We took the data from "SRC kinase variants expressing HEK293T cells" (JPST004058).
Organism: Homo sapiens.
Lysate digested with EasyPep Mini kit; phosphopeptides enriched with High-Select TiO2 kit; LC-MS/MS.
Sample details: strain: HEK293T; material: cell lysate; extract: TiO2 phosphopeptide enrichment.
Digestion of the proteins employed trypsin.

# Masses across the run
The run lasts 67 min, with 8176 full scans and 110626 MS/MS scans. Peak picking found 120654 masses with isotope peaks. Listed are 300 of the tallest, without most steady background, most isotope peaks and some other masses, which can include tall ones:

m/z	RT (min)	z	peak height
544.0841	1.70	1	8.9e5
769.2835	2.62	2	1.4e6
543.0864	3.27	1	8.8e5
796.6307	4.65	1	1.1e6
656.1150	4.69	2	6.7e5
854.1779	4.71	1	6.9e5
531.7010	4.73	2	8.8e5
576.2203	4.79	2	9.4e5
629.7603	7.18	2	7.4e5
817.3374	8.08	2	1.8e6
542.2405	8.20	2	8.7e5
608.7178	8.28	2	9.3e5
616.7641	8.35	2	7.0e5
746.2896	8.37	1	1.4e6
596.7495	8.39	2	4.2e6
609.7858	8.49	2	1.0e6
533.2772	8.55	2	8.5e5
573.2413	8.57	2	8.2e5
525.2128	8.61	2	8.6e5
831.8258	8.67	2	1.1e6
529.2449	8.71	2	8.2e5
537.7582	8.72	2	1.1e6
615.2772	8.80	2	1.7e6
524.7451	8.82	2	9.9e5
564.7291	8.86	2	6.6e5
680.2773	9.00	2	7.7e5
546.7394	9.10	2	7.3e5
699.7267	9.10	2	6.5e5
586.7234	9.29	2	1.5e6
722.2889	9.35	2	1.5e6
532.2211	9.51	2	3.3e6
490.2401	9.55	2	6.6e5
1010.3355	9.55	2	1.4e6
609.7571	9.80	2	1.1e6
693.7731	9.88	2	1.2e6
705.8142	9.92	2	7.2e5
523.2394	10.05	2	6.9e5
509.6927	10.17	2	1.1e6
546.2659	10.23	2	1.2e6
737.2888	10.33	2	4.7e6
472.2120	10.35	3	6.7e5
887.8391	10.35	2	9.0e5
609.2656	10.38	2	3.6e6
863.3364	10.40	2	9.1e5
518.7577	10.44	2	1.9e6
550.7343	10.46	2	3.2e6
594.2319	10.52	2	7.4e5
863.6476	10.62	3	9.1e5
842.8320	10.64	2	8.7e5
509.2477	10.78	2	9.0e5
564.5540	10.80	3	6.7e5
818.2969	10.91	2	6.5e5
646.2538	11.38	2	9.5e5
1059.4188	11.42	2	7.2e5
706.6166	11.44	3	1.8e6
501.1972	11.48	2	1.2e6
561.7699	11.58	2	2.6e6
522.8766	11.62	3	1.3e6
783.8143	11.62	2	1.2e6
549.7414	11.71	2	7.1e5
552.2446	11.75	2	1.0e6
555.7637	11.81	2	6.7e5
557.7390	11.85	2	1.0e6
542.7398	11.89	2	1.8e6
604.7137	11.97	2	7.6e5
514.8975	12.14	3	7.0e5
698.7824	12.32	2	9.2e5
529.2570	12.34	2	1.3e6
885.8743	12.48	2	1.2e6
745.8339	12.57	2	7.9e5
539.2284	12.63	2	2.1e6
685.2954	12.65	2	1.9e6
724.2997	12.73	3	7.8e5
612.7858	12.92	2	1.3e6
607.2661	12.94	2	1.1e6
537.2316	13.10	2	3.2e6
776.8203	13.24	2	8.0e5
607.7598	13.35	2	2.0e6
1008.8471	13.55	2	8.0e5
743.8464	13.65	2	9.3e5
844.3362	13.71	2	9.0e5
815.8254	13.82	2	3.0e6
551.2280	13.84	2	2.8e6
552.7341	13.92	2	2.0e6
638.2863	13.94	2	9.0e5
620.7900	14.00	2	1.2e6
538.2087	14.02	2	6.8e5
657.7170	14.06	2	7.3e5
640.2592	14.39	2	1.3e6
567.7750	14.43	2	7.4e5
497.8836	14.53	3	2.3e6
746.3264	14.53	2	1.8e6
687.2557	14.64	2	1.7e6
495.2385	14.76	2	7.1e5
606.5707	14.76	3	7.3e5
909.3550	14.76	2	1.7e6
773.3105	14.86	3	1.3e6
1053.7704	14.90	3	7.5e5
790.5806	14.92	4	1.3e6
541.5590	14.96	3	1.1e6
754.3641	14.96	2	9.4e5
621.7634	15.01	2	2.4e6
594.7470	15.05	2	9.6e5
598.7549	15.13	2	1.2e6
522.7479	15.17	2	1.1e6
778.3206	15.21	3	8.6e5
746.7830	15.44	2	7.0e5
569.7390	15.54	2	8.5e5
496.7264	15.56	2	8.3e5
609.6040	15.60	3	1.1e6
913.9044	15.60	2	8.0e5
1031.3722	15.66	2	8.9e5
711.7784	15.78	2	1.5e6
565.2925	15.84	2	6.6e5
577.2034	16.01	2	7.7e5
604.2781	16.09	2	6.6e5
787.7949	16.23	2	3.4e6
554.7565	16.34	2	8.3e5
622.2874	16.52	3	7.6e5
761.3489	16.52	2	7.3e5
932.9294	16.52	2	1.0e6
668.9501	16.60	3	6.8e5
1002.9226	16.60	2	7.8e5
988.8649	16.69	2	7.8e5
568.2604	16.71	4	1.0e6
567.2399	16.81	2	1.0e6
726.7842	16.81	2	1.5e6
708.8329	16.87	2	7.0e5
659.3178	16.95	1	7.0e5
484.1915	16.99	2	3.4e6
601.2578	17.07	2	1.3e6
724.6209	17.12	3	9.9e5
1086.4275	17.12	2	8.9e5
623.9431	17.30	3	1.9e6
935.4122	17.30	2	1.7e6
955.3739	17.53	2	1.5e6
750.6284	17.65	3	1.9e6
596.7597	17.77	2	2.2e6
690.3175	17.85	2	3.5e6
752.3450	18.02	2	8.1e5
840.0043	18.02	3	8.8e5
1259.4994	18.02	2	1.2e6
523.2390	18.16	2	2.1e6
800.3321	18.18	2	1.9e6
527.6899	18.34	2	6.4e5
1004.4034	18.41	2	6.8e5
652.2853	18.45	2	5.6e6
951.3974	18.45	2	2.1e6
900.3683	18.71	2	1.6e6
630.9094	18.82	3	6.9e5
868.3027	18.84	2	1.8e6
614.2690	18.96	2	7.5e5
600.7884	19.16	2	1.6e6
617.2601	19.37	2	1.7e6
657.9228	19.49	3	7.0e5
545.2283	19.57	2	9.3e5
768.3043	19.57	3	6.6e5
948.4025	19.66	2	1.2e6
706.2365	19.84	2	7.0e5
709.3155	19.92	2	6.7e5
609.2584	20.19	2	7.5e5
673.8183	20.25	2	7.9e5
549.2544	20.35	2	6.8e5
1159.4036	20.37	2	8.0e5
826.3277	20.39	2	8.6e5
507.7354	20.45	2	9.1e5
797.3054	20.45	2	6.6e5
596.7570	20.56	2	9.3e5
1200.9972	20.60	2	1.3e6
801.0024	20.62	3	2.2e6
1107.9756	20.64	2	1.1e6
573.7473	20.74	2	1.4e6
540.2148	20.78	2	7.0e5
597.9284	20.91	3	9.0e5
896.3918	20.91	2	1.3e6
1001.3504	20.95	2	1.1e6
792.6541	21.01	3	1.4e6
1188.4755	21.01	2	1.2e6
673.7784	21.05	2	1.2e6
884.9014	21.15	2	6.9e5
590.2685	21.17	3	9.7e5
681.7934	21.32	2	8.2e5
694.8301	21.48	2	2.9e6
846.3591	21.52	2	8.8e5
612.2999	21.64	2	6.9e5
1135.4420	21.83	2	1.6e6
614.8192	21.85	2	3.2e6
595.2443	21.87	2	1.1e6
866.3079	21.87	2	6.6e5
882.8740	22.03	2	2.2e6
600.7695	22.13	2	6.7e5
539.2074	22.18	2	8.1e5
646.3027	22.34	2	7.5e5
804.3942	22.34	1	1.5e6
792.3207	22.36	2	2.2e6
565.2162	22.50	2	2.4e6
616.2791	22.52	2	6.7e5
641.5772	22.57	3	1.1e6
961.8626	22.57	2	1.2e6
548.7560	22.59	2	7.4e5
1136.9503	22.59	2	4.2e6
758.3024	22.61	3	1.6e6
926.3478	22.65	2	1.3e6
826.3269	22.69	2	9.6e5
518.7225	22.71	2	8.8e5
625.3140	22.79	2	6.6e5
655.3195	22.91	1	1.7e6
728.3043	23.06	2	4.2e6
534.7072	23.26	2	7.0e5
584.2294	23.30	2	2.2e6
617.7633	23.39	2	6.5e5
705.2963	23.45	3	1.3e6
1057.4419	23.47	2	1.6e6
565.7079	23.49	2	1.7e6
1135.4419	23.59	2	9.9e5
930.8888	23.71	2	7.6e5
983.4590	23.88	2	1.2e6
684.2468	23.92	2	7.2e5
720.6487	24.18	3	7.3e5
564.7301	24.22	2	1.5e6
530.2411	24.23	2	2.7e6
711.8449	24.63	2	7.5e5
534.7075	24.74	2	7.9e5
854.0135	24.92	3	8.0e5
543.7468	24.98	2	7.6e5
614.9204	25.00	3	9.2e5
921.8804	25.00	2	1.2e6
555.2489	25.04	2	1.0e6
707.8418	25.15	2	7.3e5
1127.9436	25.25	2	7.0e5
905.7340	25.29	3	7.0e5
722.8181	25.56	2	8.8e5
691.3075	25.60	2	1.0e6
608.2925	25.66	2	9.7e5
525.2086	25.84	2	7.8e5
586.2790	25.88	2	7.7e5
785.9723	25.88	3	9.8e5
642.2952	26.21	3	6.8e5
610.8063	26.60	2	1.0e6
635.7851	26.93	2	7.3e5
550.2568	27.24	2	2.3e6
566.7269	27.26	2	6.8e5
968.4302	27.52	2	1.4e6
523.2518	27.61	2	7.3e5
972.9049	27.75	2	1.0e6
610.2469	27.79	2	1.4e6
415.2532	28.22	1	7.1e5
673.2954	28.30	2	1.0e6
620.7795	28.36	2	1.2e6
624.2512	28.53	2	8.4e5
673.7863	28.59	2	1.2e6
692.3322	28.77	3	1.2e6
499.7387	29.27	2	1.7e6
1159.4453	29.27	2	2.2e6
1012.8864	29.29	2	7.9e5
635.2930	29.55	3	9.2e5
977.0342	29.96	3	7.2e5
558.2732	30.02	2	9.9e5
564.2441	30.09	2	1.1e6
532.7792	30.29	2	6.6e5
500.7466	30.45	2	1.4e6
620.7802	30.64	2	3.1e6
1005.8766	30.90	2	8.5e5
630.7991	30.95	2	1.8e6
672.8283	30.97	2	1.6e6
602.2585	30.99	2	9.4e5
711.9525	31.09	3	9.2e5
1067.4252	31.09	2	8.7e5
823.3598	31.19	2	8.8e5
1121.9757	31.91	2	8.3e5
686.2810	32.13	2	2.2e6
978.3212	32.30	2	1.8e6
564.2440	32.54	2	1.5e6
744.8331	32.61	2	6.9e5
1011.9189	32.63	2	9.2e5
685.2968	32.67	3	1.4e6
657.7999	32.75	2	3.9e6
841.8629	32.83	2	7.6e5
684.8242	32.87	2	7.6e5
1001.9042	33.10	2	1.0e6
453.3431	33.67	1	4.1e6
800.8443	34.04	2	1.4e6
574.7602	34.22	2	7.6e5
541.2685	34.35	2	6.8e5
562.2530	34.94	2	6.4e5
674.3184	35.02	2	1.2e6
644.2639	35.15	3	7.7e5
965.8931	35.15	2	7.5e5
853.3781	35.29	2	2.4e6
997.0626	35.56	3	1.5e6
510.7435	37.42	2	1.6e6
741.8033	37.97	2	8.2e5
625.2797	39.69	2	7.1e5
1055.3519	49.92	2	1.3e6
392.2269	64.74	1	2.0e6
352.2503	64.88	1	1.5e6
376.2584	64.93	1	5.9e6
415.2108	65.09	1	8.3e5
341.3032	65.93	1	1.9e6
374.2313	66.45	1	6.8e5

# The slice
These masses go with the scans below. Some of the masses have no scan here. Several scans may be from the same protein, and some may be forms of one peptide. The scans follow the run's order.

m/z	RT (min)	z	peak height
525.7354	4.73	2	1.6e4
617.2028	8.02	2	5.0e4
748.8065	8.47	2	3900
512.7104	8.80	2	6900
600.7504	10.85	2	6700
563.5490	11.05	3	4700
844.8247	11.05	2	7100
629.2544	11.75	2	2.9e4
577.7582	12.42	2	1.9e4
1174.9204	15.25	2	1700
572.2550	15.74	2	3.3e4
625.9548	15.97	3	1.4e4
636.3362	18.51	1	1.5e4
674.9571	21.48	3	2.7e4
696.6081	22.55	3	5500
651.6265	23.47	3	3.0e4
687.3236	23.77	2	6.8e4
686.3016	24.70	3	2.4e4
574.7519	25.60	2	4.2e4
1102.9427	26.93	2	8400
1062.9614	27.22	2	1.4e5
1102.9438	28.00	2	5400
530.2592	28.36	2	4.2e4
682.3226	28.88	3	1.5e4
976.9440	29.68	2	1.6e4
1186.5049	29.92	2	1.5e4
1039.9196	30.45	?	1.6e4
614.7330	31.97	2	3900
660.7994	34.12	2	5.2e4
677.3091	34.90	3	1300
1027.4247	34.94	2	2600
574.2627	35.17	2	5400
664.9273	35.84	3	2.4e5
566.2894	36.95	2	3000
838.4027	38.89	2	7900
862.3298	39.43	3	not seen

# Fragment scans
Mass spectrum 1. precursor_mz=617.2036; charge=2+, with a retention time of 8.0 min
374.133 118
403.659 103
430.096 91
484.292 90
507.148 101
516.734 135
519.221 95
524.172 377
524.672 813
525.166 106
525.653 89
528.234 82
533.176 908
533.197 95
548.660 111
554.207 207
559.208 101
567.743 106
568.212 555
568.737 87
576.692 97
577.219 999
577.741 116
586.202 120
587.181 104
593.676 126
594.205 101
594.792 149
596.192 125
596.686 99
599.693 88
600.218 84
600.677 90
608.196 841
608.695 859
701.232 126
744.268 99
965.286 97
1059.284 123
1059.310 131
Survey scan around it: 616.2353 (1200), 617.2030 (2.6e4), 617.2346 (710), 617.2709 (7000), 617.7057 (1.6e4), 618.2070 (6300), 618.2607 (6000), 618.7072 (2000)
Candidate: GEY[+79.9663]RDY[+79.9663]DR
Conf.: near certain
Source protein: Serrate RNA effector molecule homolog (SRRT, Q9BXP5)
Fragment ions:
| m/z | ion |
|---|---|
| 533.176 | y3 |
| 608.695 | prec-NH3^2 |
| 608.196 | prec-H2O^2 |
| 568.212 | prec-H3PO4^2 |
| 524.172 | y6^2 |
| 701.232 | b5 |
| 1059.284 | b7 |
| 586.202 | b4 |
| 430.096 | b3 |

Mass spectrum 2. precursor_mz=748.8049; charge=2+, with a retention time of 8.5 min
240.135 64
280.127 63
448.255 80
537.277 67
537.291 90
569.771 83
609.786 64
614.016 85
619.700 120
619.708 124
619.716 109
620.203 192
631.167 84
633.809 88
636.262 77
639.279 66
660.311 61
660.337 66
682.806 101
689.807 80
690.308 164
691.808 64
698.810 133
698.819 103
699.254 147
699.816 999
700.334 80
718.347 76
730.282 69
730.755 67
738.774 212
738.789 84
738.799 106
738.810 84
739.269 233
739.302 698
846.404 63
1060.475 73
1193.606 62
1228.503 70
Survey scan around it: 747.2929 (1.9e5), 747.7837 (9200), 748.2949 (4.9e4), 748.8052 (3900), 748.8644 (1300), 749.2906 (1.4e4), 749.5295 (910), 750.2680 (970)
Candidate: EHAS[+79.9663]GSGAQSEAAGR as its M+2 isotope
Conf.: toss-up
Runners-up: EHASGS[+79.9663]GAQSEAAGR as its M+2 isotope [long shot]
Source protein: Nuclear mitotic apparatus protein 1 (NUMA1, Q14980), if the peptide is right
Fragment ions for the leading candidate:
| m/z | ion |
|---|---|
| 739.302 | prec-NH3^2 |
| 698.810 | prec-H3PO4^2 |
| 738.799 | prec-H2O^2 |
| 700.334 | y7-H2O |
| 718.347 | y7 |
| 1228.503 | y13 |
| 846.404 | y9 |

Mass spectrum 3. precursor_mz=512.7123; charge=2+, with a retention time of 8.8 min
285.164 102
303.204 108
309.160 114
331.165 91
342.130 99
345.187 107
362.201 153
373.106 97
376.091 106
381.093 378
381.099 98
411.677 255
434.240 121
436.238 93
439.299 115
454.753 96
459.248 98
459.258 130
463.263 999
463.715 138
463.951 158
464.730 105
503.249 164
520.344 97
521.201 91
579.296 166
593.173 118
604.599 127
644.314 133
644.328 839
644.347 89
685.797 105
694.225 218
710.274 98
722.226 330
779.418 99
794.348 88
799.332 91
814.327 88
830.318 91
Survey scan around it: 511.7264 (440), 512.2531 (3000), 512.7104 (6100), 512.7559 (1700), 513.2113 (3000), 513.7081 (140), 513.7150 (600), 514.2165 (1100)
Candidate: Y[+79.9663]HPDEVGK
Conf.: very likely
Source protein: Serrate RNA effector molecule homolog (SRRT, Q9BXP5)
Fragment ions:
| m/z | ion |
|---|---|
| 644.328 | y6 |
| 381.093 | b2 |
| 722.226 | b5 |
| 694.225 | a5 |
| 463.715 | prec-H3PO4^2 |
| 593.173 | b4 |
| 303.204 | y3 |
| 342.130 | int PDE |

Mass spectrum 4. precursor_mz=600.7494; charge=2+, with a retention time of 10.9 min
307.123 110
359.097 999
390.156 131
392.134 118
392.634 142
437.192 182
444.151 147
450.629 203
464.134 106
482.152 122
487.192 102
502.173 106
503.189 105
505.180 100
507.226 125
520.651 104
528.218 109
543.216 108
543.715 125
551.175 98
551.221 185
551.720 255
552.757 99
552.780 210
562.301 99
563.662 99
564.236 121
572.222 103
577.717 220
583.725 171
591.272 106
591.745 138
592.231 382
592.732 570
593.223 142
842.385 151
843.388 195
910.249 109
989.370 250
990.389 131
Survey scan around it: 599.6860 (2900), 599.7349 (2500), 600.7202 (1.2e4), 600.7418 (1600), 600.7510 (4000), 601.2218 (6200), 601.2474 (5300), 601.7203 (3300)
Candidate: none found

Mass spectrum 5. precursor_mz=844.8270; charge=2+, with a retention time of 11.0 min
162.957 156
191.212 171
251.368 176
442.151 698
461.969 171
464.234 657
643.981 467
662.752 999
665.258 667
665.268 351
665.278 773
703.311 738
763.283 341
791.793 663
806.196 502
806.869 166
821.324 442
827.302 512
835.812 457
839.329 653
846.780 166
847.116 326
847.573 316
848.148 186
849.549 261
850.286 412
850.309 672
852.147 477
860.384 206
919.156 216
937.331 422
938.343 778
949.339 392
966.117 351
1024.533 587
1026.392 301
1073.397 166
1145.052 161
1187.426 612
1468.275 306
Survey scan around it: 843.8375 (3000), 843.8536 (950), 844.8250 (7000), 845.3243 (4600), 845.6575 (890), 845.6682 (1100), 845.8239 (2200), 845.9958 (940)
Candidate: YGGSHYSSSGY[+79.9663]SNSR
Conf.: very likely
Source protein: Serine/arginine-rich splicing factor 8 (SRSF8, Q9BRL6)
Fragment ions:
| m/z | ion |
|---|---|
| 662.752 | y11^2 |
| 850.309 | y7 |
| 839.329 | b8 |
| 1187.426 | y10 |
| 835.812 | prec-H2O^2 |
| 821.324 | b8-H2O |
| 937.331 | y8 |
| 665.268 | b6 |
| 763.283 | y6 |

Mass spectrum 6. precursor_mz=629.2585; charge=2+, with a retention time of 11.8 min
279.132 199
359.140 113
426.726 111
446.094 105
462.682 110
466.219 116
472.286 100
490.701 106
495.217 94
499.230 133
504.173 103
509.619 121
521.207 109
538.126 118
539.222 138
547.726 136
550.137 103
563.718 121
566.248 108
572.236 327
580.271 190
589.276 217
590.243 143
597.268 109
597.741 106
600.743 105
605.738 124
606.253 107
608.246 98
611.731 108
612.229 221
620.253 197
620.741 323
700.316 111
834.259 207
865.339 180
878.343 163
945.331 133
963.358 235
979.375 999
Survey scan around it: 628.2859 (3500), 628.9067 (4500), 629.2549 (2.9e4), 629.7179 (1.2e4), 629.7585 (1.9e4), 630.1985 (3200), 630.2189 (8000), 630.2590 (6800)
Candidate: GGHQNNY[+79.9663]KPY
Conf.: near certain
Source protein: Isoform 3 of Heterogeneous nuclear ribonucleoprotein A/B (HNRNPAB, Q99729-3) (or a close relative)
Fragment ions:
| m/z | ion |
|---|---|
| 979.375 | b8 |
| 572.236 | y8^2 |
| 620.741 | prec-NH3^2 |
| 834.259 | b7-NH3 |
| 279.132 | y2 |
| 620.253 | prec-H2O^2 |
| 580.271 | prec-H3PO4^2 |
| 878.343 | y6 |
| 590.243 | b6-H2O |
| 563.718 | y8-NH3^2 |
| 600.743 | y9^2 |
| 608.246 | b6 |

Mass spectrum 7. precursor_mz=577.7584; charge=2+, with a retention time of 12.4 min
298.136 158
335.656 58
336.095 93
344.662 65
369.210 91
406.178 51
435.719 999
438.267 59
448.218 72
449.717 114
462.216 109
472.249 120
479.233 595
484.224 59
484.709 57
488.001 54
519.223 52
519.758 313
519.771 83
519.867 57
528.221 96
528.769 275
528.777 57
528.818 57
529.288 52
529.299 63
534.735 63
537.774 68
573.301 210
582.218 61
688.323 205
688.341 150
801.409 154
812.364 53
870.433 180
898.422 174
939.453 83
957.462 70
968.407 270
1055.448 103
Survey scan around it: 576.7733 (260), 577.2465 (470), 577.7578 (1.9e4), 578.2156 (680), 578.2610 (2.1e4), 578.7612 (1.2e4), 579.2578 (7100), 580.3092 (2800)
Candidate: VSS[+79.9663]LDTSTHK
Conf.: near certain
Source protein: ATP-dependent RNA helicase DDX50 (DDX50, Q9BQ39)
Fragment ions:
| m/z | ion |
|---|---|
| 435.719 | y8-H3PO4^2 |
| 479.233 | y9-H3PO4^2 |
| 528.769 | prec-H3PO4^2 |
| 968.407 | y8 |
| 573.301 | y5 |
| 688.323 | y6 |
| 870.433 | y8-H3PO4 |
| 801.409 | y7 |
| 472.249 | y4 |
| 1055.448 | y9 |
| 528.221 | y9^2 |
| 336.095 | b3-H2O |
| 369.210 | b4-H3PO4 |
| 957.462 | y9-H3PO4 |
| 344.662 | y6^2 |
| 582.218 | b5 |
| 335.656 | y6-H2O^2 |
| 484.709 | y8^2 |
| 519.223 | y9-H2O^2 |

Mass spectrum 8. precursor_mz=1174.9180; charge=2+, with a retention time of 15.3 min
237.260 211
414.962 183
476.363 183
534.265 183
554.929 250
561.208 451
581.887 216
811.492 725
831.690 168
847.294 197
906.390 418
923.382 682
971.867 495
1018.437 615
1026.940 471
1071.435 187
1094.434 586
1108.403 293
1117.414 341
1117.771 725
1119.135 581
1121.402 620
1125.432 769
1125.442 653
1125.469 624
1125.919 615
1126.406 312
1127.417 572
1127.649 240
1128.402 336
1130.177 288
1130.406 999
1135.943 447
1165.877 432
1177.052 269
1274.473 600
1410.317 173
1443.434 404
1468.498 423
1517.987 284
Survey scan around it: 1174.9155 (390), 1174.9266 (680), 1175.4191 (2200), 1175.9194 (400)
Candidate: LSQC[+57.0215]SSKDSDS[+79.9663]EES[+79.9663]DC[+57.0215]NIK
Conf.: toss-up
Runners-up: LSQC[+57.0215]SSKDS[+79.9663]DSEES[+79.9663]DC[+57.0215]NIK [long shot]
Source protein: Exonuclease 1 (EXO1, Q9UQ84), if the peptide is right
Fragment ions for the leading candidate:
| m/z | ion |
|---|---|
| 1125.919 | prec-H3PO4^2 |
| 906.390 | b8 |
| 1443.434 | y11 |
| 534.265 | y4 |

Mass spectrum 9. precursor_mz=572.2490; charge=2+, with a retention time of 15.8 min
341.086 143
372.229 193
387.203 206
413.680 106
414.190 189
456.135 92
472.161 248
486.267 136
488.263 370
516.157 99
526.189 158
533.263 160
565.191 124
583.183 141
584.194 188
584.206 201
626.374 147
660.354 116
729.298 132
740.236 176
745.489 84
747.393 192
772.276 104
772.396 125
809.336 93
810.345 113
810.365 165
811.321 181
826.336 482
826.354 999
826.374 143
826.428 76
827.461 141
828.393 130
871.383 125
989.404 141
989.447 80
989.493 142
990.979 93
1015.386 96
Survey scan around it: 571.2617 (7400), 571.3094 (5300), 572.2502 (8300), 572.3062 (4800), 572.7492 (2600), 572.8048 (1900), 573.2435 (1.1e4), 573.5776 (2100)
Candidate: GPYPY[+79.9663]NQPK
Conf.: near certain
Source protein: RNA helicase aquarius (AQR, O60306)
Fragment ions:
| m/z | ion |
|---|---|
| 826.354 | y6 |
| 372.229 | y3 |
| 989.404 | y7 |
| 486.267 | y4 |
| 729.298 | y5 |
| 413.680 | y6^2 |
| 772.276 | b6 |
| 809.336 | y6-NH3 |

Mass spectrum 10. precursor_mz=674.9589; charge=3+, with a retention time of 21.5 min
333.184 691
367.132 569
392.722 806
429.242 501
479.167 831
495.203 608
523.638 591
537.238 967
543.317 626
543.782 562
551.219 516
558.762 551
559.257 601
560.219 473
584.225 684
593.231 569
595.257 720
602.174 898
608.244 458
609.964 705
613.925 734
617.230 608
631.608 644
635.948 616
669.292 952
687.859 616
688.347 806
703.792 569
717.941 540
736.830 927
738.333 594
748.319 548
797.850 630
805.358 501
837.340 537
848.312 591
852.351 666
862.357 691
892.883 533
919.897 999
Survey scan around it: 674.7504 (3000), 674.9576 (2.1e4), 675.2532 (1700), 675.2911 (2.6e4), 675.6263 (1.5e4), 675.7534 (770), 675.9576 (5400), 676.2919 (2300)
Candidate: [+42.0106]-AAGGDHGSPDSY[+79.9663]RSPLASR
Conf.: very likely
Runners-up: [+42.0106]-AAGGDHGSPDSYRS[+79.9663]PLASR [long shot]
Source protein: Adenylosuccinate lyase (ADSL, P30566)
Fragment ions for the leading candidate:
| m/z | ion |
|---|---|
| 919.897 | y17^2 |
| 669.292 | prec-NH3^3 |
| 736.830 | y13^2 |
| 333.184 | y3 |
| 584.225 | int Y[+79.9663]RSP |
| 543.317 | y5 |
| 367.132 | int GGDH |
| 558.762 | y9^2 |
| 837.340 | b16-NH3^2 |
| 551.219 | b6 |
| 429.242 | y4-NH3 |
| 805.358 | y14^2 |
| 608.244 | b7 |

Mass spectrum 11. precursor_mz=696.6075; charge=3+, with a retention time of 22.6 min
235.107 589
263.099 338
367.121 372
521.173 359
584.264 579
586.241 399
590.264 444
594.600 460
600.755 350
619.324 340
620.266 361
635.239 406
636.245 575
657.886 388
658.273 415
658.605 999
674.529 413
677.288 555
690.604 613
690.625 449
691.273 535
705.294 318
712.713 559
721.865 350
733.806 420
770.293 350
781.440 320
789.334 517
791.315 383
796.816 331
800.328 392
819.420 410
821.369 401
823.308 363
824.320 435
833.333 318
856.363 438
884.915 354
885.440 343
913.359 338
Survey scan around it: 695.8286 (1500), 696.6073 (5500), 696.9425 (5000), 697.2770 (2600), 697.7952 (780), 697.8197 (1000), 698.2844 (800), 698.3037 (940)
Candidate: DFYAAHPS[+79.9663]ADAANGSNEDR
Conf.: likely
Runners-up: DFY[+79.9663]AAHPSADAANGSNEDR [long shot]
Source protein: Polycomb complex protein BMI-1 (BMI1, P35226)
Fragment ions for the leading candidate:
| m/z | ion |
|---|---|
| 690.604 | prec-H2O^3 |
| 235.107 | a2 |
| 677.288 | y6 |
| 791.315 | y7 |
| 823.308 | y16-NH3^2 |
| 620.266 | y5 |
| 263.099 | b2 |
| 913.359 | y17^2 |
| 705.294 | b6 |

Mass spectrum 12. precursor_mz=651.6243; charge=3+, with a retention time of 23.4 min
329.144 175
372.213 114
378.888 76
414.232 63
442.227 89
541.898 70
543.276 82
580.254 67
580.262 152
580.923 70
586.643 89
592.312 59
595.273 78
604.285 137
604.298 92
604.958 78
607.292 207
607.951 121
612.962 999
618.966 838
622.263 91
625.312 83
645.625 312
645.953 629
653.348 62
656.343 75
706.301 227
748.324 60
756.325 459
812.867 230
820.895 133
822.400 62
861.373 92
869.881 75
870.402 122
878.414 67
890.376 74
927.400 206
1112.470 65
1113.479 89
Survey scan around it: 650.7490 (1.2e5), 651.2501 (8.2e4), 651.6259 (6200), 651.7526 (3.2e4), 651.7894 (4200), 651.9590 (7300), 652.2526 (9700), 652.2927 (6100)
Candidate: VDNLTY[+79.9663]RTS[+79.9663]PDSLRR
Conf.: toss-up
Runners-up: VDNLTYRT[+79.9663]S[+79.9663]PDSLRR [long shot]; VDNLTY[+79.9663]RT[+79.9663]SPDSLRR [long shot]; VDNLTY[+79.9663]RTSPDS[+79.9663]LRR [long shot]
Source protein: Serine/arginine-rich splicing factor 8 (SRSF8, Q9BRL6)
Fragment ions for the leading candidate:
| m/z | ion |
|---|---|
| 618.966 | prec-H3PO4^3 |
| 645.953 | prec-NH3^3 |
| 756.325 | y11^2 |
| 645.625 | prec-H2O^3 |
| 812.867 | y12^2 |
| 706.301 | b12-H3PO4^2 |
| 927.400 | y14^2 |
| 329.144 | b3 |
| 580.262 | y13^3 |
| 820.895 | y13-H3PO4^2 |
| 372.213 | y6^2 |
| 861.373 | y13-NH3^2 |
| 442.227 | b4 |
| 1113.479 | b9-H3PO4 M+1 |
| 543.276 | b5 |
| 869.881 | y13^2 |
| 878.414 | y14-H3PO4^2 |
| 1112.470 | b9-H3PO4 |
| 414.232 | a4 |

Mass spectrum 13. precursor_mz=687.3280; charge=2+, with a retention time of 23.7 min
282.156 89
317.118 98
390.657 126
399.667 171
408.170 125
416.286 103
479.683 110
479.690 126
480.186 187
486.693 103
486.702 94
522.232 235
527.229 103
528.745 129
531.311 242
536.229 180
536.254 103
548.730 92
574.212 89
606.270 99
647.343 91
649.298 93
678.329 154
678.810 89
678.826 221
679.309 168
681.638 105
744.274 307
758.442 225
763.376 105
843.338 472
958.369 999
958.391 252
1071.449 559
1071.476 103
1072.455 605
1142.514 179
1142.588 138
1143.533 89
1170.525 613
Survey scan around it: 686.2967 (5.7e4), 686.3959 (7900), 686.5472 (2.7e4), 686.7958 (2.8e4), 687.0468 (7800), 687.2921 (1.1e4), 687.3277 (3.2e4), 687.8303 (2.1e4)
Candidate: SRY[+79.9663]EQVDLVGK
Conf.: near certain
Source protein: ATP-dependent RNA helicase DDX50 (DDX50, Q9BQ39)
Fragment ions:
| m/z | ion |
|---|---|
| 958.369 | b7 |
| 1170.525 | b9 |
| 1072.455 | b8 M+1 |
| 1071.449 | b8 |
| 843.338 | b6 |
| 744.274 | b5 |
| 531.311 | y5 |
| 758.442 | y7 |
| 678.826 | prec-H2O^2 M+1 |
| 536.229 | b8^2 |
| 678.329 | prec-H2O^2 |
| 479.690 | b7^2 |
| 416.286 | y4 |
| 527.229 | b8-H2O^2 |
| 678.810 | prec-NH3^2 |

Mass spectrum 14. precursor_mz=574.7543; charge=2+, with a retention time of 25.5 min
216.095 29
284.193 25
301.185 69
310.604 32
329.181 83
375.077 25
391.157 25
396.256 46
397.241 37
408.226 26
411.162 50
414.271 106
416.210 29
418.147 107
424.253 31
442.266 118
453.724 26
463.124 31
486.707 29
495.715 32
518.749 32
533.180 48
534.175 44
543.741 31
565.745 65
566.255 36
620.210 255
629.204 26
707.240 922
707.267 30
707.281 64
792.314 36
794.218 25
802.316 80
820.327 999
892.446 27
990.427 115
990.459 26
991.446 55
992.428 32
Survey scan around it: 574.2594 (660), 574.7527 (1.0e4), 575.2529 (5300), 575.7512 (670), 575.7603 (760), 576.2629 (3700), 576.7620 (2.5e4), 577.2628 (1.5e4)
Candidate: GTGLLSSDY[+79.9663]R
Conf.: near certain
Source protein: Zinc finger CCCH-type antiviral protein 1 (ZC3HAV1, Q7Z2W4)
Fragment ions:
| m/z | ion |
|---|---|
| 820.327 | y6 |
| 707.240 | y5 |
| 620.210 | y4 |
| 442.266 | b5 |
| 990.427 | y8 |
| 418.147 | y2 |
| 414.271 | a5 |
| 329.181 | b4 |
| 802.316 | y6-H2O |
| 301.185 | a4 |
| 565.745 | prec-H2O^2 |
| 533.180 | y3 |
| 495.715 | y8^2 |
| 424.253 | b5-H2O |
| 216.095 | b3 |
| 486.707 | y8-H2O^2 |

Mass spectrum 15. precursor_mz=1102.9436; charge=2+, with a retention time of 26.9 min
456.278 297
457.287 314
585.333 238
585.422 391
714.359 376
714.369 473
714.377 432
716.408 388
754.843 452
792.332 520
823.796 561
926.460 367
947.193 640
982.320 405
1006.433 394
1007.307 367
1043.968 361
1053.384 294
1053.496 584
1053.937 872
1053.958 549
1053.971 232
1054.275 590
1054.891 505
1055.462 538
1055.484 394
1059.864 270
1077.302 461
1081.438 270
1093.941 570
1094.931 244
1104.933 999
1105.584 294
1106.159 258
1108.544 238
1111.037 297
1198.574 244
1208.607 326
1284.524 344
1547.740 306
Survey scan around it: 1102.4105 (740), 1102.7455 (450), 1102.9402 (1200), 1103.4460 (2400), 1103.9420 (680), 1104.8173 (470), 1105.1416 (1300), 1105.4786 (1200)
Candidate: KLDVEEPDSANSS[+79.9663]FY[+79.9663]STR
Conf.: long shot
Runners-up: KLDVEEPDSANSSFY[+79.9663]S[+79.9663]TR [long shot]; KLDVEEPDSANSS[+79.9663]FYS[+79.9663]TR [long shot]; KLDVEEPDSANS[+79.9663]SFY[+79.9663]STR [long shot]
Source protein: Nuclear mitotic apparatus protein 1 (NUMA1, Q14980), if the peptide is right
Fragment ions for the leading candidate:
| m/z | ion |
|---|---|
| 1093.941 | prec-H2O^2 |
| 1053.958 | prec-H3PO4^2 |
| 714.369 | b6 |
| 926.460 | b8 |
| 1007.307 | y7 |
| 456.278 | b4 |
| 1198.574 | b11 |
| 585.333 | b5 |

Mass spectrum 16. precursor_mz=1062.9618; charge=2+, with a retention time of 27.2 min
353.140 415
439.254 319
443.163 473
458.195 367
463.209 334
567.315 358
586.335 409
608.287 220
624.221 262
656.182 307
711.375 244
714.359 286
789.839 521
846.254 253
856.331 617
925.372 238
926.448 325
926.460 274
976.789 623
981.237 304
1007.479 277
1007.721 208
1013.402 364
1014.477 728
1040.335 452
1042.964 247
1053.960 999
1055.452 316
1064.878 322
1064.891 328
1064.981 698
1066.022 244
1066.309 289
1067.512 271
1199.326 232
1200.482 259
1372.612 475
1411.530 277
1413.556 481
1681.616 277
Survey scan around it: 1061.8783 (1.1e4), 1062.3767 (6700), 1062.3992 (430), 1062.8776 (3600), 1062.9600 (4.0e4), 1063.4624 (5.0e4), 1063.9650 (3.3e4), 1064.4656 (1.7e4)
Candidate: KLDVEEPDSANSSFYS[+79.9663]TR
Conf.: toss-up
Runners-up: KLDVEEPDSANSSFY[+79.9663]STR [long shot]; KLDVEEPDSANSSFYST[+79.9663]R [long shot]; KLDVEEPDS[+79.9663]ANSSFYSTR [long shot]
Source protein: Nuclear mitotic apparatus protein 1 (NUMA1, Q14980), if the peptide is right
Fragment ions for the leading candidate:
| m/z | ion |
|---|---|
| 1053.960 | prec-H2O^2 |
| 1014.477 | y9-H3PO4 |
| 1372.612 | b13 |
| 443.163 | y3 |
| 567.315 | b5-H2O |
| 926.448 | b8 |
| 439.254 | b4-NH3 |
| 714.359 | b6 |
| 1411.530 | y12 |
| 925.372 | b16^2 |

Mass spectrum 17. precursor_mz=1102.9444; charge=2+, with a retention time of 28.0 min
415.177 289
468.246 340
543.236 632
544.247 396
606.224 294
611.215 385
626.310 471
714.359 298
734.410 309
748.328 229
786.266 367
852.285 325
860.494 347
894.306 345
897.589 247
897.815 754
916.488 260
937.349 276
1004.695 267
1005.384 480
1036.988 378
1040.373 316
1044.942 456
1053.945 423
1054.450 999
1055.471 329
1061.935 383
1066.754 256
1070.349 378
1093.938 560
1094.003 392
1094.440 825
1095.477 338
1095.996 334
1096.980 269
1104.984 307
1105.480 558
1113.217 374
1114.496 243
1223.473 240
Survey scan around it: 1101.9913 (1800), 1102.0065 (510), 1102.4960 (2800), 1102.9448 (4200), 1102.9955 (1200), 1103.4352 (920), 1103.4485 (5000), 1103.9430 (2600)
Candidate: KLDVEEPDSANSS[+79.9663]FY[+79.9663]STR
Conf.: long shot
Runners-up: KLDVEEPDSANS[+79.9663]SFY[+79.9663]STR [long shot]; KLDVEEPDS[+79.9663]ANSSFY[+79.9663]STR [long shot]; KLDVEEPDSANSSFY[+79.9663]S[+79.9663]TR [long shot]
Source protein: Nuclear mitotic apparatus protein 1 (NUMA1, Q14980), if the peptide is right
Fragment ions for the leading candidate:
| m/z | ion |
|---|---|
| 1054.450 | prec-H3PO4^2 M+1 |
| 1094.440 | prec-NH3^2 |
| 1093.938 | prec-H2O^2 |
| 1053.945 | prec-H3PO4^2 |
| 714.359 | b6 |
| 606.224 | y4 |

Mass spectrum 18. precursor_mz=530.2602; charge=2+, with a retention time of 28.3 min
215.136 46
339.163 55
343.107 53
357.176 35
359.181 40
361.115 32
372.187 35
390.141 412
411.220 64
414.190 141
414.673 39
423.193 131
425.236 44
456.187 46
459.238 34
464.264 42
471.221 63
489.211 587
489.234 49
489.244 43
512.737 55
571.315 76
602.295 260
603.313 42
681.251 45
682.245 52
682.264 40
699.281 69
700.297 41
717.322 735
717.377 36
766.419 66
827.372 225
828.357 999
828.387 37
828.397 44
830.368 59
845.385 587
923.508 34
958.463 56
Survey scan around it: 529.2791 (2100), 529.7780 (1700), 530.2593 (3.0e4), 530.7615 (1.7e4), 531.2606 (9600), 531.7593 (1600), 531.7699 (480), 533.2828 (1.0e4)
Candidate: TLQDIVY[+79.9663]K
Conf.: near certain
Source protein: Polycomb complex protein BMI-1 (BMI1, P35226) (or a close relative)
Fragment ions:
| m/z | ion |
|---|---|
| 828.357 | y6-NH3 |
| 717.322 | y5 |
| 489.211 | y3 |
| 845.385 | y6 |
| 390.141 | y2 |
| 602.295 | y4 |
| 827.372 | y6-H2O |
| 414.190 | y6-H2O^2 |
| 423.193 | y6^2 |
| 571.315 | b5 |
| 471.221 | y7-NH3^2 |
| 958.463 | y7 |
| 343.107 | int VY[+79.9663] |
| 456.187 | int IVY[+79.9663] |
| 215.136 | b2 |
| 700.297 | y5-NH3 |
| 357.176 | int LQD |

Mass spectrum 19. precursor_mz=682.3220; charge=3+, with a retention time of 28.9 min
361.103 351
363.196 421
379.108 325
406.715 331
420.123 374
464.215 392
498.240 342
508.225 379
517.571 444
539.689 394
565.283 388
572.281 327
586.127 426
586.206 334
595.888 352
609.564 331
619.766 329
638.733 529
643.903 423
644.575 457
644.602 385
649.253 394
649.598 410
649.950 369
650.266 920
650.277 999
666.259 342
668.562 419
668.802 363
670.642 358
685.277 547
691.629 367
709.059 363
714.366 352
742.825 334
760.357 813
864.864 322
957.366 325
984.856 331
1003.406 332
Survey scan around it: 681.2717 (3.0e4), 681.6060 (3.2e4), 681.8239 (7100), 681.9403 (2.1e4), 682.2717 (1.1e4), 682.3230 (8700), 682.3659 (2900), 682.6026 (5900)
Candidate: KLDVEEPDSANSSFYSTR
Conf.: toss-up
Source protein: Nuclear mitotic apparatus protein 1 (NUMA1, Q14980), if the peptide is right
Fragment ions:
| m/z | ion |
|---|---|
| 760.357 | y6 |
| 363.196 | y3 |
| 508.225 | y9-NH3^2 |
| 714.366 | b6 |
| 498.240 | b9-H2O^2 |

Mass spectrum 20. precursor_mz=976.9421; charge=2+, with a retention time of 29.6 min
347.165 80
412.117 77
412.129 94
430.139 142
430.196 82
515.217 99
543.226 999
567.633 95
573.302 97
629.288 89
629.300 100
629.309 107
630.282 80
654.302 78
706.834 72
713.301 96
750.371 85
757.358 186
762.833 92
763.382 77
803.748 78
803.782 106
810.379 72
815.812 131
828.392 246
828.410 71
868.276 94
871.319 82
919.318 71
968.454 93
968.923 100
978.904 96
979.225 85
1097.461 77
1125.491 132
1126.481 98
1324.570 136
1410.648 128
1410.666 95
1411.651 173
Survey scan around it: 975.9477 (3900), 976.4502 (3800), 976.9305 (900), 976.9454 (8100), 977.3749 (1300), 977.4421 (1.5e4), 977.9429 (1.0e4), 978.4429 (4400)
Candidate: VSY[+79.9663]IPDEQIAQGPENGR
Conf.: very likely
Source protein: Insulin-like growth factor 2 mRNA-binding protein 1 (IGF2BP1, Q9NZI8)
Fragment ions:
| m/z | ion |
|---|---|
| 543.226 | b4 |
| 828.392 | y8 |
| 757.358 | y7 |
| 430.139 | b3 |
| 1324.570 | b11 |
| 1125.491 | b9 |
| 629.300 | y6 |
| 1410.666 | y13 |
| 412.129 | b3-H2O |
| 810.379 | y8-H2O |

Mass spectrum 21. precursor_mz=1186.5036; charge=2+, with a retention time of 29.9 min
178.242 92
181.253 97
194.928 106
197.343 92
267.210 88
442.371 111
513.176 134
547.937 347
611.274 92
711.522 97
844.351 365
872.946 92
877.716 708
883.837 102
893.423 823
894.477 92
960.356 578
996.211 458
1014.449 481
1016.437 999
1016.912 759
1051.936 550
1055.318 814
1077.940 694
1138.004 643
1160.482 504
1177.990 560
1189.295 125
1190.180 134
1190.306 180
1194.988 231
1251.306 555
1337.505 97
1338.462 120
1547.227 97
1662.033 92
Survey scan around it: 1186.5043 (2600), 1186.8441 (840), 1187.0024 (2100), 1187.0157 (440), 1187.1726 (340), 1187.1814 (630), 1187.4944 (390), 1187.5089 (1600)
Candidate: T[+79.9663]PAAPASPAAVPSEGS[+79.9663]GGSTTGWR
Conf.: long shot
Runners-up: T[+79.9663]PAAPASPAAVPS[+79.9663]EGSGGSTTGWR [long shot]; T[+79.9663]PAAPAS[+79.9663]PAAVPSEGSGGSTTGWR [long shot]; T[+79.9663]PAAPASPAAVPSEGSGGS[+79.9663]TTGWR [long shot]
Source protein: Major centromere autoantigen B (CENPB, P07199), if the peptide is right
Fragment ions for the leading candidate:
| m/z | ion |
|---|---|
| 1177.990 | prec-NH3^2 |
| 1014.449 | b11 |
| 844.351 | b9 |

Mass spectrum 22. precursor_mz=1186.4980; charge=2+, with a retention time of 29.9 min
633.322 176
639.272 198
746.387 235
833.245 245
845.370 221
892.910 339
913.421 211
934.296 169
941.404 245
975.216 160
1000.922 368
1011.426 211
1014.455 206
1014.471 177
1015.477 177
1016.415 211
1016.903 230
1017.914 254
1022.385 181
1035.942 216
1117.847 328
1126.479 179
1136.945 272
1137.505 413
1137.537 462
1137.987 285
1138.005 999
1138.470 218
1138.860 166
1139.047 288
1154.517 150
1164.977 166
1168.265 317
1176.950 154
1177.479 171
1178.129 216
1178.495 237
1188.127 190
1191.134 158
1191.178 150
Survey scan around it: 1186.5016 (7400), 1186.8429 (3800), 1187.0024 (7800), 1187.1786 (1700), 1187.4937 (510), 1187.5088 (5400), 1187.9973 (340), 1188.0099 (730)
Candidate: TPAAPAS[+79.9663]PAAVPSEGSGGS[+79.9663]TTGWR
Conf.: long shot
Runners-up: TPAAPAS[+79.9663]PAAVPSEGS[+79.9663]GGSTTGWR [long shot]; TPAAPAS[+79.9663]PAAVPSEGSGGSTT[+79.9663]GWR [long shot]; TPAAPAS[+79.9663]PAAVPSEGSGGST[+79.9663]TGWR [long shot]
Source protein: Major centromere autoantigen B (CENPB, P07199), if the peptide is right
Fragment ions for the leading candidate:
| m/z | ion |
|---|---|
| 1138.005 | prec-H3PO4^2 M+1 |
| 1137.505 | prec-H3PO4^2 |
| 746.387 | b9-H3PO4 |
| 1016.415 | y20^2 |
| 1014.471 | b11 |
| 1015.477 | b11 M+1 |
| 1177.479 | prec-H2O^2 |

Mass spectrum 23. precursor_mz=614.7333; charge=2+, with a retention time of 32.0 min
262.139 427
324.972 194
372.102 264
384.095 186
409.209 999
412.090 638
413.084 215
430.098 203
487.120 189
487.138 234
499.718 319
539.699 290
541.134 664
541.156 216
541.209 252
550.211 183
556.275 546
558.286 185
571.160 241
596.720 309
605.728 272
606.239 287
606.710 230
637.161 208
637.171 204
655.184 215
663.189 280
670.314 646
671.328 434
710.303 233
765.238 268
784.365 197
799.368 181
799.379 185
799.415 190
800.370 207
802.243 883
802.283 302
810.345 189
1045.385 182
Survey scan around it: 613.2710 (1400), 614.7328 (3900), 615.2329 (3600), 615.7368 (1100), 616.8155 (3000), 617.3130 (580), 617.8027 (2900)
Candidate: EGY[+79.9663]ENFFDK
Conf.: near certain
Source protein: Cytosolic 5'-nucleotidase 3A (NT5C3A, Q9H0P0)
Fragment ions:
| m/z | ion |
|---|---|
| 409.209 | y3 |
| 802.243 | b6-H2O |
| 541.134 | b4-H2O |
| 670.314 | y5 |
| 412.090 | b3-H2O |
| 556.275 | y4 |
| 262.139 | y2 |
| 605.728 | prec-H2O^2 |
| 541.209 | y8-H2O^2 |
| 655.184 | b5-H2O |
| 430.098 | b3 |
| 487.120 | int Y[+79.9663]EN |
| 550.211 | y8^2 |
| 799.368 | y6 |

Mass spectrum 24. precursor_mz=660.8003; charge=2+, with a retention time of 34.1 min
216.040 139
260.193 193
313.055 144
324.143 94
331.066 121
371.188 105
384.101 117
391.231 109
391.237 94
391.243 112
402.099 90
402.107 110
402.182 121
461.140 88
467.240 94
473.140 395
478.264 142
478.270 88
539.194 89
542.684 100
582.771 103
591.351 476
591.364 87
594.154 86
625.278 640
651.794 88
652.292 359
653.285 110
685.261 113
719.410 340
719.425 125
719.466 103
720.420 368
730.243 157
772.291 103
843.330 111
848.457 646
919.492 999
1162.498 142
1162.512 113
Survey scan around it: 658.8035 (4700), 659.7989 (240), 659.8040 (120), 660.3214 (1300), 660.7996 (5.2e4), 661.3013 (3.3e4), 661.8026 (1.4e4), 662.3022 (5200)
Candidate: ASY[+79.9663]AEQLSMLK
Conf.: near certain
Source protein: Nuclear mitotic apparatus protein 1 (NUMA1, Q14980)
Fragment ions:
| m/z | ion |
|---|---|
| 919.492 | y8 |
| 848.457 | y7 |
| 625.278 | y10^2 |
| 591.351 | y5 |
| 473.140 | b4 |
| 652.292 | prec-NH3^2 |
| 719.410 | y6 |
| 260.193 | y2 |
| 730.243 | b6 |
| 313.055 | int SY[+79.9663]-H2O |
| 216.040 | Y(ph) immonium |
| 331.066 | int SY[+79.9663] |
| 384.101 | b3-H2O |
| 1162.512 | y9 |
| 843.330 | b7 |
| 402.107 | b3 |
| 391.237 | y3 |
| 478.270 | y4 |
| 651.794 | prec-H2O^2 |

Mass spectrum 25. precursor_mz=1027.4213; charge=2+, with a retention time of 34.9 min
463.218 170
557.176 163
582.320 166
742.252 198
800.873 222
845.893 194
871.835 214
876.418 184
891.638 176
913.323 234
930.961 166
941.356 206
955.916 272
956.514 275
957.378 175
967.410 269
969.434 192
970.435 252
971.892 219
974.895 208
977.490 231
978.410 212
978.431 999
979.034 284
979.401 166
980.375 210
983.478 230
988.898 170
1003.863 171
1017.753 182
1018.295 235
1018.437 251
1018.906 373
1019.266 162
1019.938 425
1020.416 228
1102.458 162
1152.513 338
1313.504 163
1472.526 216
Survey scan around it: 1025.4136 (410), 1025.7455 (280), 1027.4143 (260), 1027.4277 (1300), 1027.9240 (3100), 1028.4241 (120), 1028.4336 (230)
Candidate: LPEIEEYYDGNTS[+79.9663]SNSR
Conf.: long shot
Runners-up: LPEIEEYY[+79.9663]DGNTSSNSR [long shot]; LPEIEEYYDGNTSS[+79.9663]NSR [long shot]; LPEIEEYYDGNTSSNS[+79.9663]R [long shot]
Source protein: ATP-dependent RNA helicase DDX50 (DDX50, Q9BQ39), if the peptide is right
Fragment ions for the leading candidate:
| m/z | ion |
|---|---|
| 978.431 | prec-H3PO4^2 |
| 1018.906 | prec-NH3^2 |
| 1152.513 | b9 |
| 1018.437 | prec-H2O^2 |
| 1472.526 | y12 |
| 463.218 | y4 |
| 582.320 | b5 |

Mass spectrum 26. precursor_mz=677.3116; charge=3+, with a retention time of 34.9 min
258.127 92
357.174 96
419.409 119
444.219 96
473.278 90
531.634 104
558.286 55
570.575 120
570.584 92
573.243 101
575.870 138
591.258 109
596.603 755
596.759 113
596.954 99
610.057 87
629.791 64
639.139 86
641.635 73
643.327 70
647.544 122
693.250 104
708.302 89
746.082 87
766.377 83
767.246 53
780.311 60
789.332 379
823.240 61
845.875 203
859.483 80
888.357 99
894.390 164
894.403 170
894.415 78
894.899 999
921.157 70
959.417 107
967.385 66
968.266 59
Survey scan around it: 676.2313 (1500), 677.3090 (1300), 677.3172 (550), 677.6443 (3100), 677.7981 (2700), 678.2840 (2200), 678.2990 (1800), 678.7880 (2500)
Candidate: LEPLYNRY[+79.9663]EEPNAWR
Conf.: toss-up
Runners-up: LEPLY[+79.9663]NRYEEPNAWR [long shot]
Source protein: ATP-dependent RNA helicase DHX8 (DHX8, Q14562)
Fragment ions for the leading candidate:
| m/z | ion |
|---|---|
| 596.603 | y13^3 |
| 789.332 | y11^2 |
| 845.875 | y12^2 |
| 894.403 | y13^2 |
| 643.327 | y5 |

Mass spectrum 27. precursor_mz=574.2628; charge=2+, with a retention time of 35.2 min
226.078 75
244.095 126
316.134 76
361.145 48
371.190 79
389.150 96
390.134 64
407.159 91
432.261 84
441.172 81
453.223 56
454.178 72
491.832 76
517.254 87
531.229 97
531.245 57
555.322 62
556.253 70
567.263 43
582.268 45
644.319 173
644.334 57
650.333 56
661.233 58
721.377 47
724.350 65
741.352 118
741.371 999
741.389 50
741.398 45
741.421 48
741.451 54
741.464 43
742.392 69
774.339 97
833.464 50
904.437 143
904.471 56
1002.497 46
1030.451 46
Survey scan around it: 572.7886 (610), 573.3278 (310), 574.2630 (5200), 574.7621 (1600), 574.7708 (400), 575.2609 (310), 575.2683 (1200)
Candidate: ENYPLY[+79.9663]IR
Conf.: near certain
Source protein: Trafficking protein particle complex subunit 2-like protein (TRAPPC2L, Q9UL33)
Fragment ions:
| m/z | ion |
|---|---|
| 741.371 | y5 |
| 644.319 | y4 |
| 904.437 | y6 |
| 244.095 | b2 |
| 531.229 | y3 |
| 389.150 | b3-H2O |
| 407.159 | b3 |
| 371.190 | y5^2 |
| 454.178 | int PLY[+79.9663] |
| 724.350 | y5-NH3 |
| 390.134 | b3-NH3 |
| 567.263 | int PLY[+79.9663]I |

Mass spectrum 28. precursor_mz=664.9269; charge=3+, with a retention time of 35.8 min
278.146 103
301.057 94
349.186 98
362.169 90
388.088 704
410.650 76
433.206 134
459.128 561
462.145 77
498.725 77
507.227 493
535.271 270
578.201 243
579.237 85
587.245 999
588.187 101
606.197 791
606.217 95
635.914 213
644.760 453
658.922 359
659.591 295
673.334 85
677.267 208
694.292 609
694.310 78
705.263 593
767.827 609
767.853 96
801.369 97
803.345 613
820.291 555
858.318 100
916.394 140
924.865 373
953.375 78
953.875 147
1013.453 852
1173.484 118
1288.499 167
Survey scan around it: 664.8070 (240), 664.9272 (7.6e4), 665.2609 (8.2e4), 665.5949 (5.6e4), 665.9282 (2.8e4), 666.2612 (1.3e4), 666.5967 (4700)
Candidate: SGY[+79.9663]AFVDC[+57.0215]PDEHWAMK
Conf.: near certain
Source protein: Insulin-like growth factor 2 mRNA-binding protein 1 (IGF2BP1, Q9NZI8)
Fragment ions:
| m/z | ion |
|---|---|
| 587.245 | y9^2 |
| 1013.453 | y8 |
| 606.197 | b5 |
| 388.088 | b3 |
| 803.345 | y13^2 |
| 694.292 | y11^2 |
| 767.827 | y12^2 |
| 705.263 | b6 |
| 459.128 | b4 |
| 820.291 | b7 |
| 507.227 | y8^2 |
| 644.760 | y10^2 |
| 924.865 | y14^2 |
| 658.922 | prec-H2O^3 |
| 535.271 | y4 |
| 578.201 | a5 |
| 635.914 | y15^3 |
| 677.267 | a6 |
| 1288.499 | y10 |
| 953.875 | y15^2 M+1 |
| 916.394 | y7 |
| 433.206 | int AFVD |
| 1173.484 | y9 |
| 588.187 | b5-H2O |
| 858.318 | b14^2 |
| 349.186 | y3 |
| 801.369 | y6 |
| 301.057 | int GY[+79.9663] |
| 362.169 | int FVD |
| 953.375 | y15^2 |
| 462.145 | int Y[+79.9663]AF |
| 498.725 | y8-NH3^2 |

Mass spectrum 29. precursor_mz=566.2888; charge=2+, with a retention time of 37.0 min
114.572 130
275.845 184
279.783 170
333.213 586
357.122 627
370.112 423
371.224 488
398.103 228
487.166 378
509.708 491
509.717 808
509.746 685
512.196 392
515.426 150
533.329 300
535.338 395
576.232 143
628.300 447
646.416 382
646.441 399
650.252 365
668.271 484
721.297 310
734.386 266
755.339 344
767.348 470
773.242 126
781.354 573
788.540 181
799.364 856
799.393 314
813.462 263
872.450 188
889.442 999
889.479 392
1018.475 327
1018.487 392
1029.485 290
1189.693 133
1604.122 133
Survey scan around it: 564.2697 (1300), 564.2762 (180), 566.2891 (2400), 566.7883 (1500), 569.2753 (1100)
Candidate: LEY[+79.9663]LSLVSK
Conf.: near certain
Source protein: ATP-dependent RNA helicase DHX8 (DHX8, Q14562)
Fragment ions:
| m/z | ion |
|---|---|
| 889.442 | y7 |
| 799.364 | b6 |
| 509.746 | y8^2 |
| 333.213 | y3 |
| 781.354 | b6-H2O |
| 668.271 | b5-H2O |
| 1018.487 | y8 |
| 646.416 | y6 |
| 533.329 | y5 |

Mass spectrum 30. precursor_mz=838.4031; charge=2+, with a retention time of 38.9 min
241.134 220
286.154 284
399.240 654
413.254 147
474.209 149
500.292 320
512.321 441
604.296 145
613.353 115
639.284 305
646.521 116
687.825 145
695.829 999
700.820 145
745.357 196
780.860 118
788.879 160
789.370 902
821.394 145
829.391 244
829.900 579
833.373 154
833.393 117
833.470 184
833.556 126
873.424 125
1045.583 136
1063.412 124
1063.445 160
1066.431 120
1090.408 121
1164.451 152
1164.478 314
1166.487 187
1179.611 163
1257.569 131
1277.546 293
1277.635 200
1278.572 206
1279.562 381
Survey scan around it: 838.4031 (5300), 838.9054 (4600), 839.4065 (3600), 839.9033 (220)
Candidate: VWILTDDSDIY[+79.9663]KK
Conf.: near certain
Source protein: WD repeat-containing protein 75 (WDR75, Q8IWA0)
Fragment ions:
| m/z | ion |
|---|---|
| 695.829 | y11^2 |
| 399.240 | b3 |
| 829.900 | prec-NH3^2 |
| 512.321 | b4 |
| 1164.478 | y9 |
| 639.284 | y10^2 |
| 1277.546 | y10 |
| 286.154 | b2 |
| 829.391 | prec-H2O^2 |
| 788.879 | y12^2 |
| 1063.445 | y8 |
| 833.373 | y6 |
| 413.254 | int WIL |

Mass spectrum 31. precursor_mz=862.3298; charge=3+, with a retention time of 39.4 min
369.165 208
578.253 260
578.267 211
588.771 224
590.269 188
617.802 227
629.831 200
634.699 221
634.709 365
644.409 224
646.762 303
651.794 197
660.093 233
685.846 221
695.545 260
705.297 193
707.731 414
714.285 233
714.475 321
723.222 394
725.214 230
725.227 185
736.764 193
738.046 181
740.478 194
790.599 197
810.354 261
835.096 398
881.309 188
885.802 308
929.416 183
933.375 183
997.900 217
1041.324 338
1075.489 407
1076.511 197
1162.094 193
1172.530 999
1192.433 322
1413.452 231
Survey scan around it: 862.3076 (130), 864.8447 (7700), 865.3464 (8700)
Candidate: NSFY[+79.9663]MGTC[+57.0215]QDEPEQLDDWNR
Conf.: very likely
Source protein: Nuclear mitotic apparatus protein 1 (NUMA1, Q14980)
Fragment ions:
| m/z | ion |
|---|---|
| 1172.530 | y9 |
| 1075.489 | y8 |
| 723.222 | b5 |
| 1041.324 | b8 |
| 578.253 | y9-NH3^2 |
| 1413.452 | b11 |
| 705.297 | y5 |
| 590.269 | y4 |
| 929.416 | y7-NH3 |

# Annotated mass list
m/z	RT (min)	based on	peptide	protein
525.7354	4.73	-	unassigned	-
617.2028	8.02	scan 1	GEY[+79.9663]RDY[+79.9663]DR	SRRT
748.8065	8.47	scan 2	EHAS[+79.9663]GSGAQSEAAGR as its M+2 isotope (only a guess)	NUMA1, if the peptide is right
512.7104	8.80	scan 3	Y[+79.9663]HPDEVGK	SRRT
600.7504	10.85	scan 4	unassigned	-
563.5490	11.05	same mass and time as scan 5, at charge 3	YGGSHYSSSGY[+79.9663]SNSR	SRSF8
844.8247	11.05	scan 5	YGGSHYSSSGY[+79.9663]SNSR	SRSF8
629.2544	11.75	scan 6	GGHQNNY[+79.9663]KPY	HNRNPAB (or a close relative)
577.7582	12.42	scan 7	VSS[+79.9663]LDTSTHK	DDX50
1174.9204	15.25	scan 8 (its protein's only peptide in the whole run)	LSQC[+57.0215]SSKDSDS[+79.9663]EES[+79.9663]DC[+57.0215]NIK (only a guess)	EXO1, if the peptide is right (rests on one peptide)
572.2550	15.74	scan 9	GPYPY[+79.9663]NQPK	AQR
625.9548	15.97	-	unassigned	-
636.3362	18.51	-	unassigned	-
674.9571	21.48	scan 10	[+42.0106]-AAGGDHGSPDSY[+79.9663]RSPLASR (site uncertain)	ADSL
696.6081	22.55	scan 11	DFYAAHPS[+79.9663]ADAANGSNEDR (site uncertain)	BMI1
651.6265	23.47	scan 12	VDNLTY[+79.9663]RTS[+79.9663]PDSLRR (site uncertain)	SRSF8
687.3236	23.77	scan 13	SRY[+79.9663]EQVDLVGK	DDX50
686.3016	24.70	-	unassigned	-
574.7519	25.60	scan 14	GTGLLSSDY[+79.9663]R	ZC3HAV1
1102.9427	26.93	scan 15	KLDVEEPDSANSS[+79.9663]FY[+79.9663]STR (only a guess)	NUMA1, if the peptide is right
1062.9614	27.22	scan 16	KLDVEEPDSANSSFYS[+79.9663]TR (only a guess)	NUMA1, if the peptide is right
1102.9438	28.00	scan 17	KLDVEEPDSANSS[+79.9663]FY[+79.9663]STR (only a guess)	NUMA1, if the peptide is right
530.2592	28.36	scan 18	TLQDIVY[+79.9663]K	BMI1 (or a close relative)
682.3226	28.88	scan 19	KLDVEEPDSANSSFYSTR (uncertain)	NUMA1, if the peptide is right
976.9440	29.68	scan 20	VSY[+79.9663]IPDEQIAQGPENGR	IGF2BP1
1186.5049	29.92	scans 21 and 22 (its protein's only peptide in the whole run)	TPAAPAS[+79.9663]PAAVPSEGSGGS[+79.9663]TTGWR (only a guess)	CENPB, if the peptide is right (rests on one peptide)
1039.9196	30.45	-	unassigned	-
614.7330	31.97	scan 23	EGY[+79.9663]ENFFDK	NT5C3A
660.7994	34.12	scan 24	ASY[+79.9663]AEQLSMLK	NUMA1
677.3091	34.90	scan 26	LEPLYNRY[+79.9663]EEPNAWR (site uncertain)	DHX8
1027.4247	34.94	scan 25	LPEIEEYYDGNTS[+79.9663]SNSR (only a guess)	DDX50, if the peptide is right
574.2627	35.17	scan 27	ENYPLY[+79.9663]IR	TRAPPC2L
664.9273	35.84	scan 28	SGY[+79.9663]AFVDC[+57.0215]PDEHWAMK	IGF2BP1
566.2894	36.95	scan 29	LEY[+79.9663]LSLVSK	DHX8
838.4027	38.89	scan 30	VWILTDDSDIY[+79.9663]KK	WDR75
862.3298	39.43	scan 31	NSFY[+79.9663]MGTC[+57.0215]QDEPEQLDDWNR	NUMA1

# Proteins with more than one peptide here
- Scans 1 and 3: 2 peptides of Serrate RNA effector molecule homolog (SRRT, Q9BXP5). These scans cover residues 53-60 and 201-208 of its 876 residues.
- Scans 5 and 12: 2 peptides of Serine/arginine-rich splicing factor 8 (SRSF8, Q9BRL6). These scans cover residues 18-32 and 185-199 of its 282 residues.
- Scans 7 and 13: 2 peptides of ATP-dependent RNA helicase DDX50 (DDX50, Q9BQ39). These scans cover residues 111-120 and 343-353 of its 737 residues. Scan 25 may belong here too.
- Scans 11 and 18: 2 peptides of Polycomb complex protein BMI-1 (BMI1, P35226). These scans cover residues 74-81 and 96-114 of its 326 residues. 1 of the peptides could also come from a close relative.
- Scans 20 and 28: 2 peptides of Insulin-like growth factor 2 mRNA-binding protein 1 (IGF2BP1, Q9NZI8). These scans cover residues 37-52 and 151-167 of its 577 residues.
- Scans 24 and 31: 2 peptides of Nuclear mitotic apparatus protein 1 (NUMA1, Q14980). These scans cover residues 1431-1441 and 1900-1919 of its 2115 residues. Scans 2, 15, 16, 17 and 19 may belong here too.
- Scans 26 and 29: 2 peptides of ATP-dependent RNA helicase DHX8 (DHX8, Q14562). These scans cover residues 25-33 and 1198-1212 of its 1220 residues.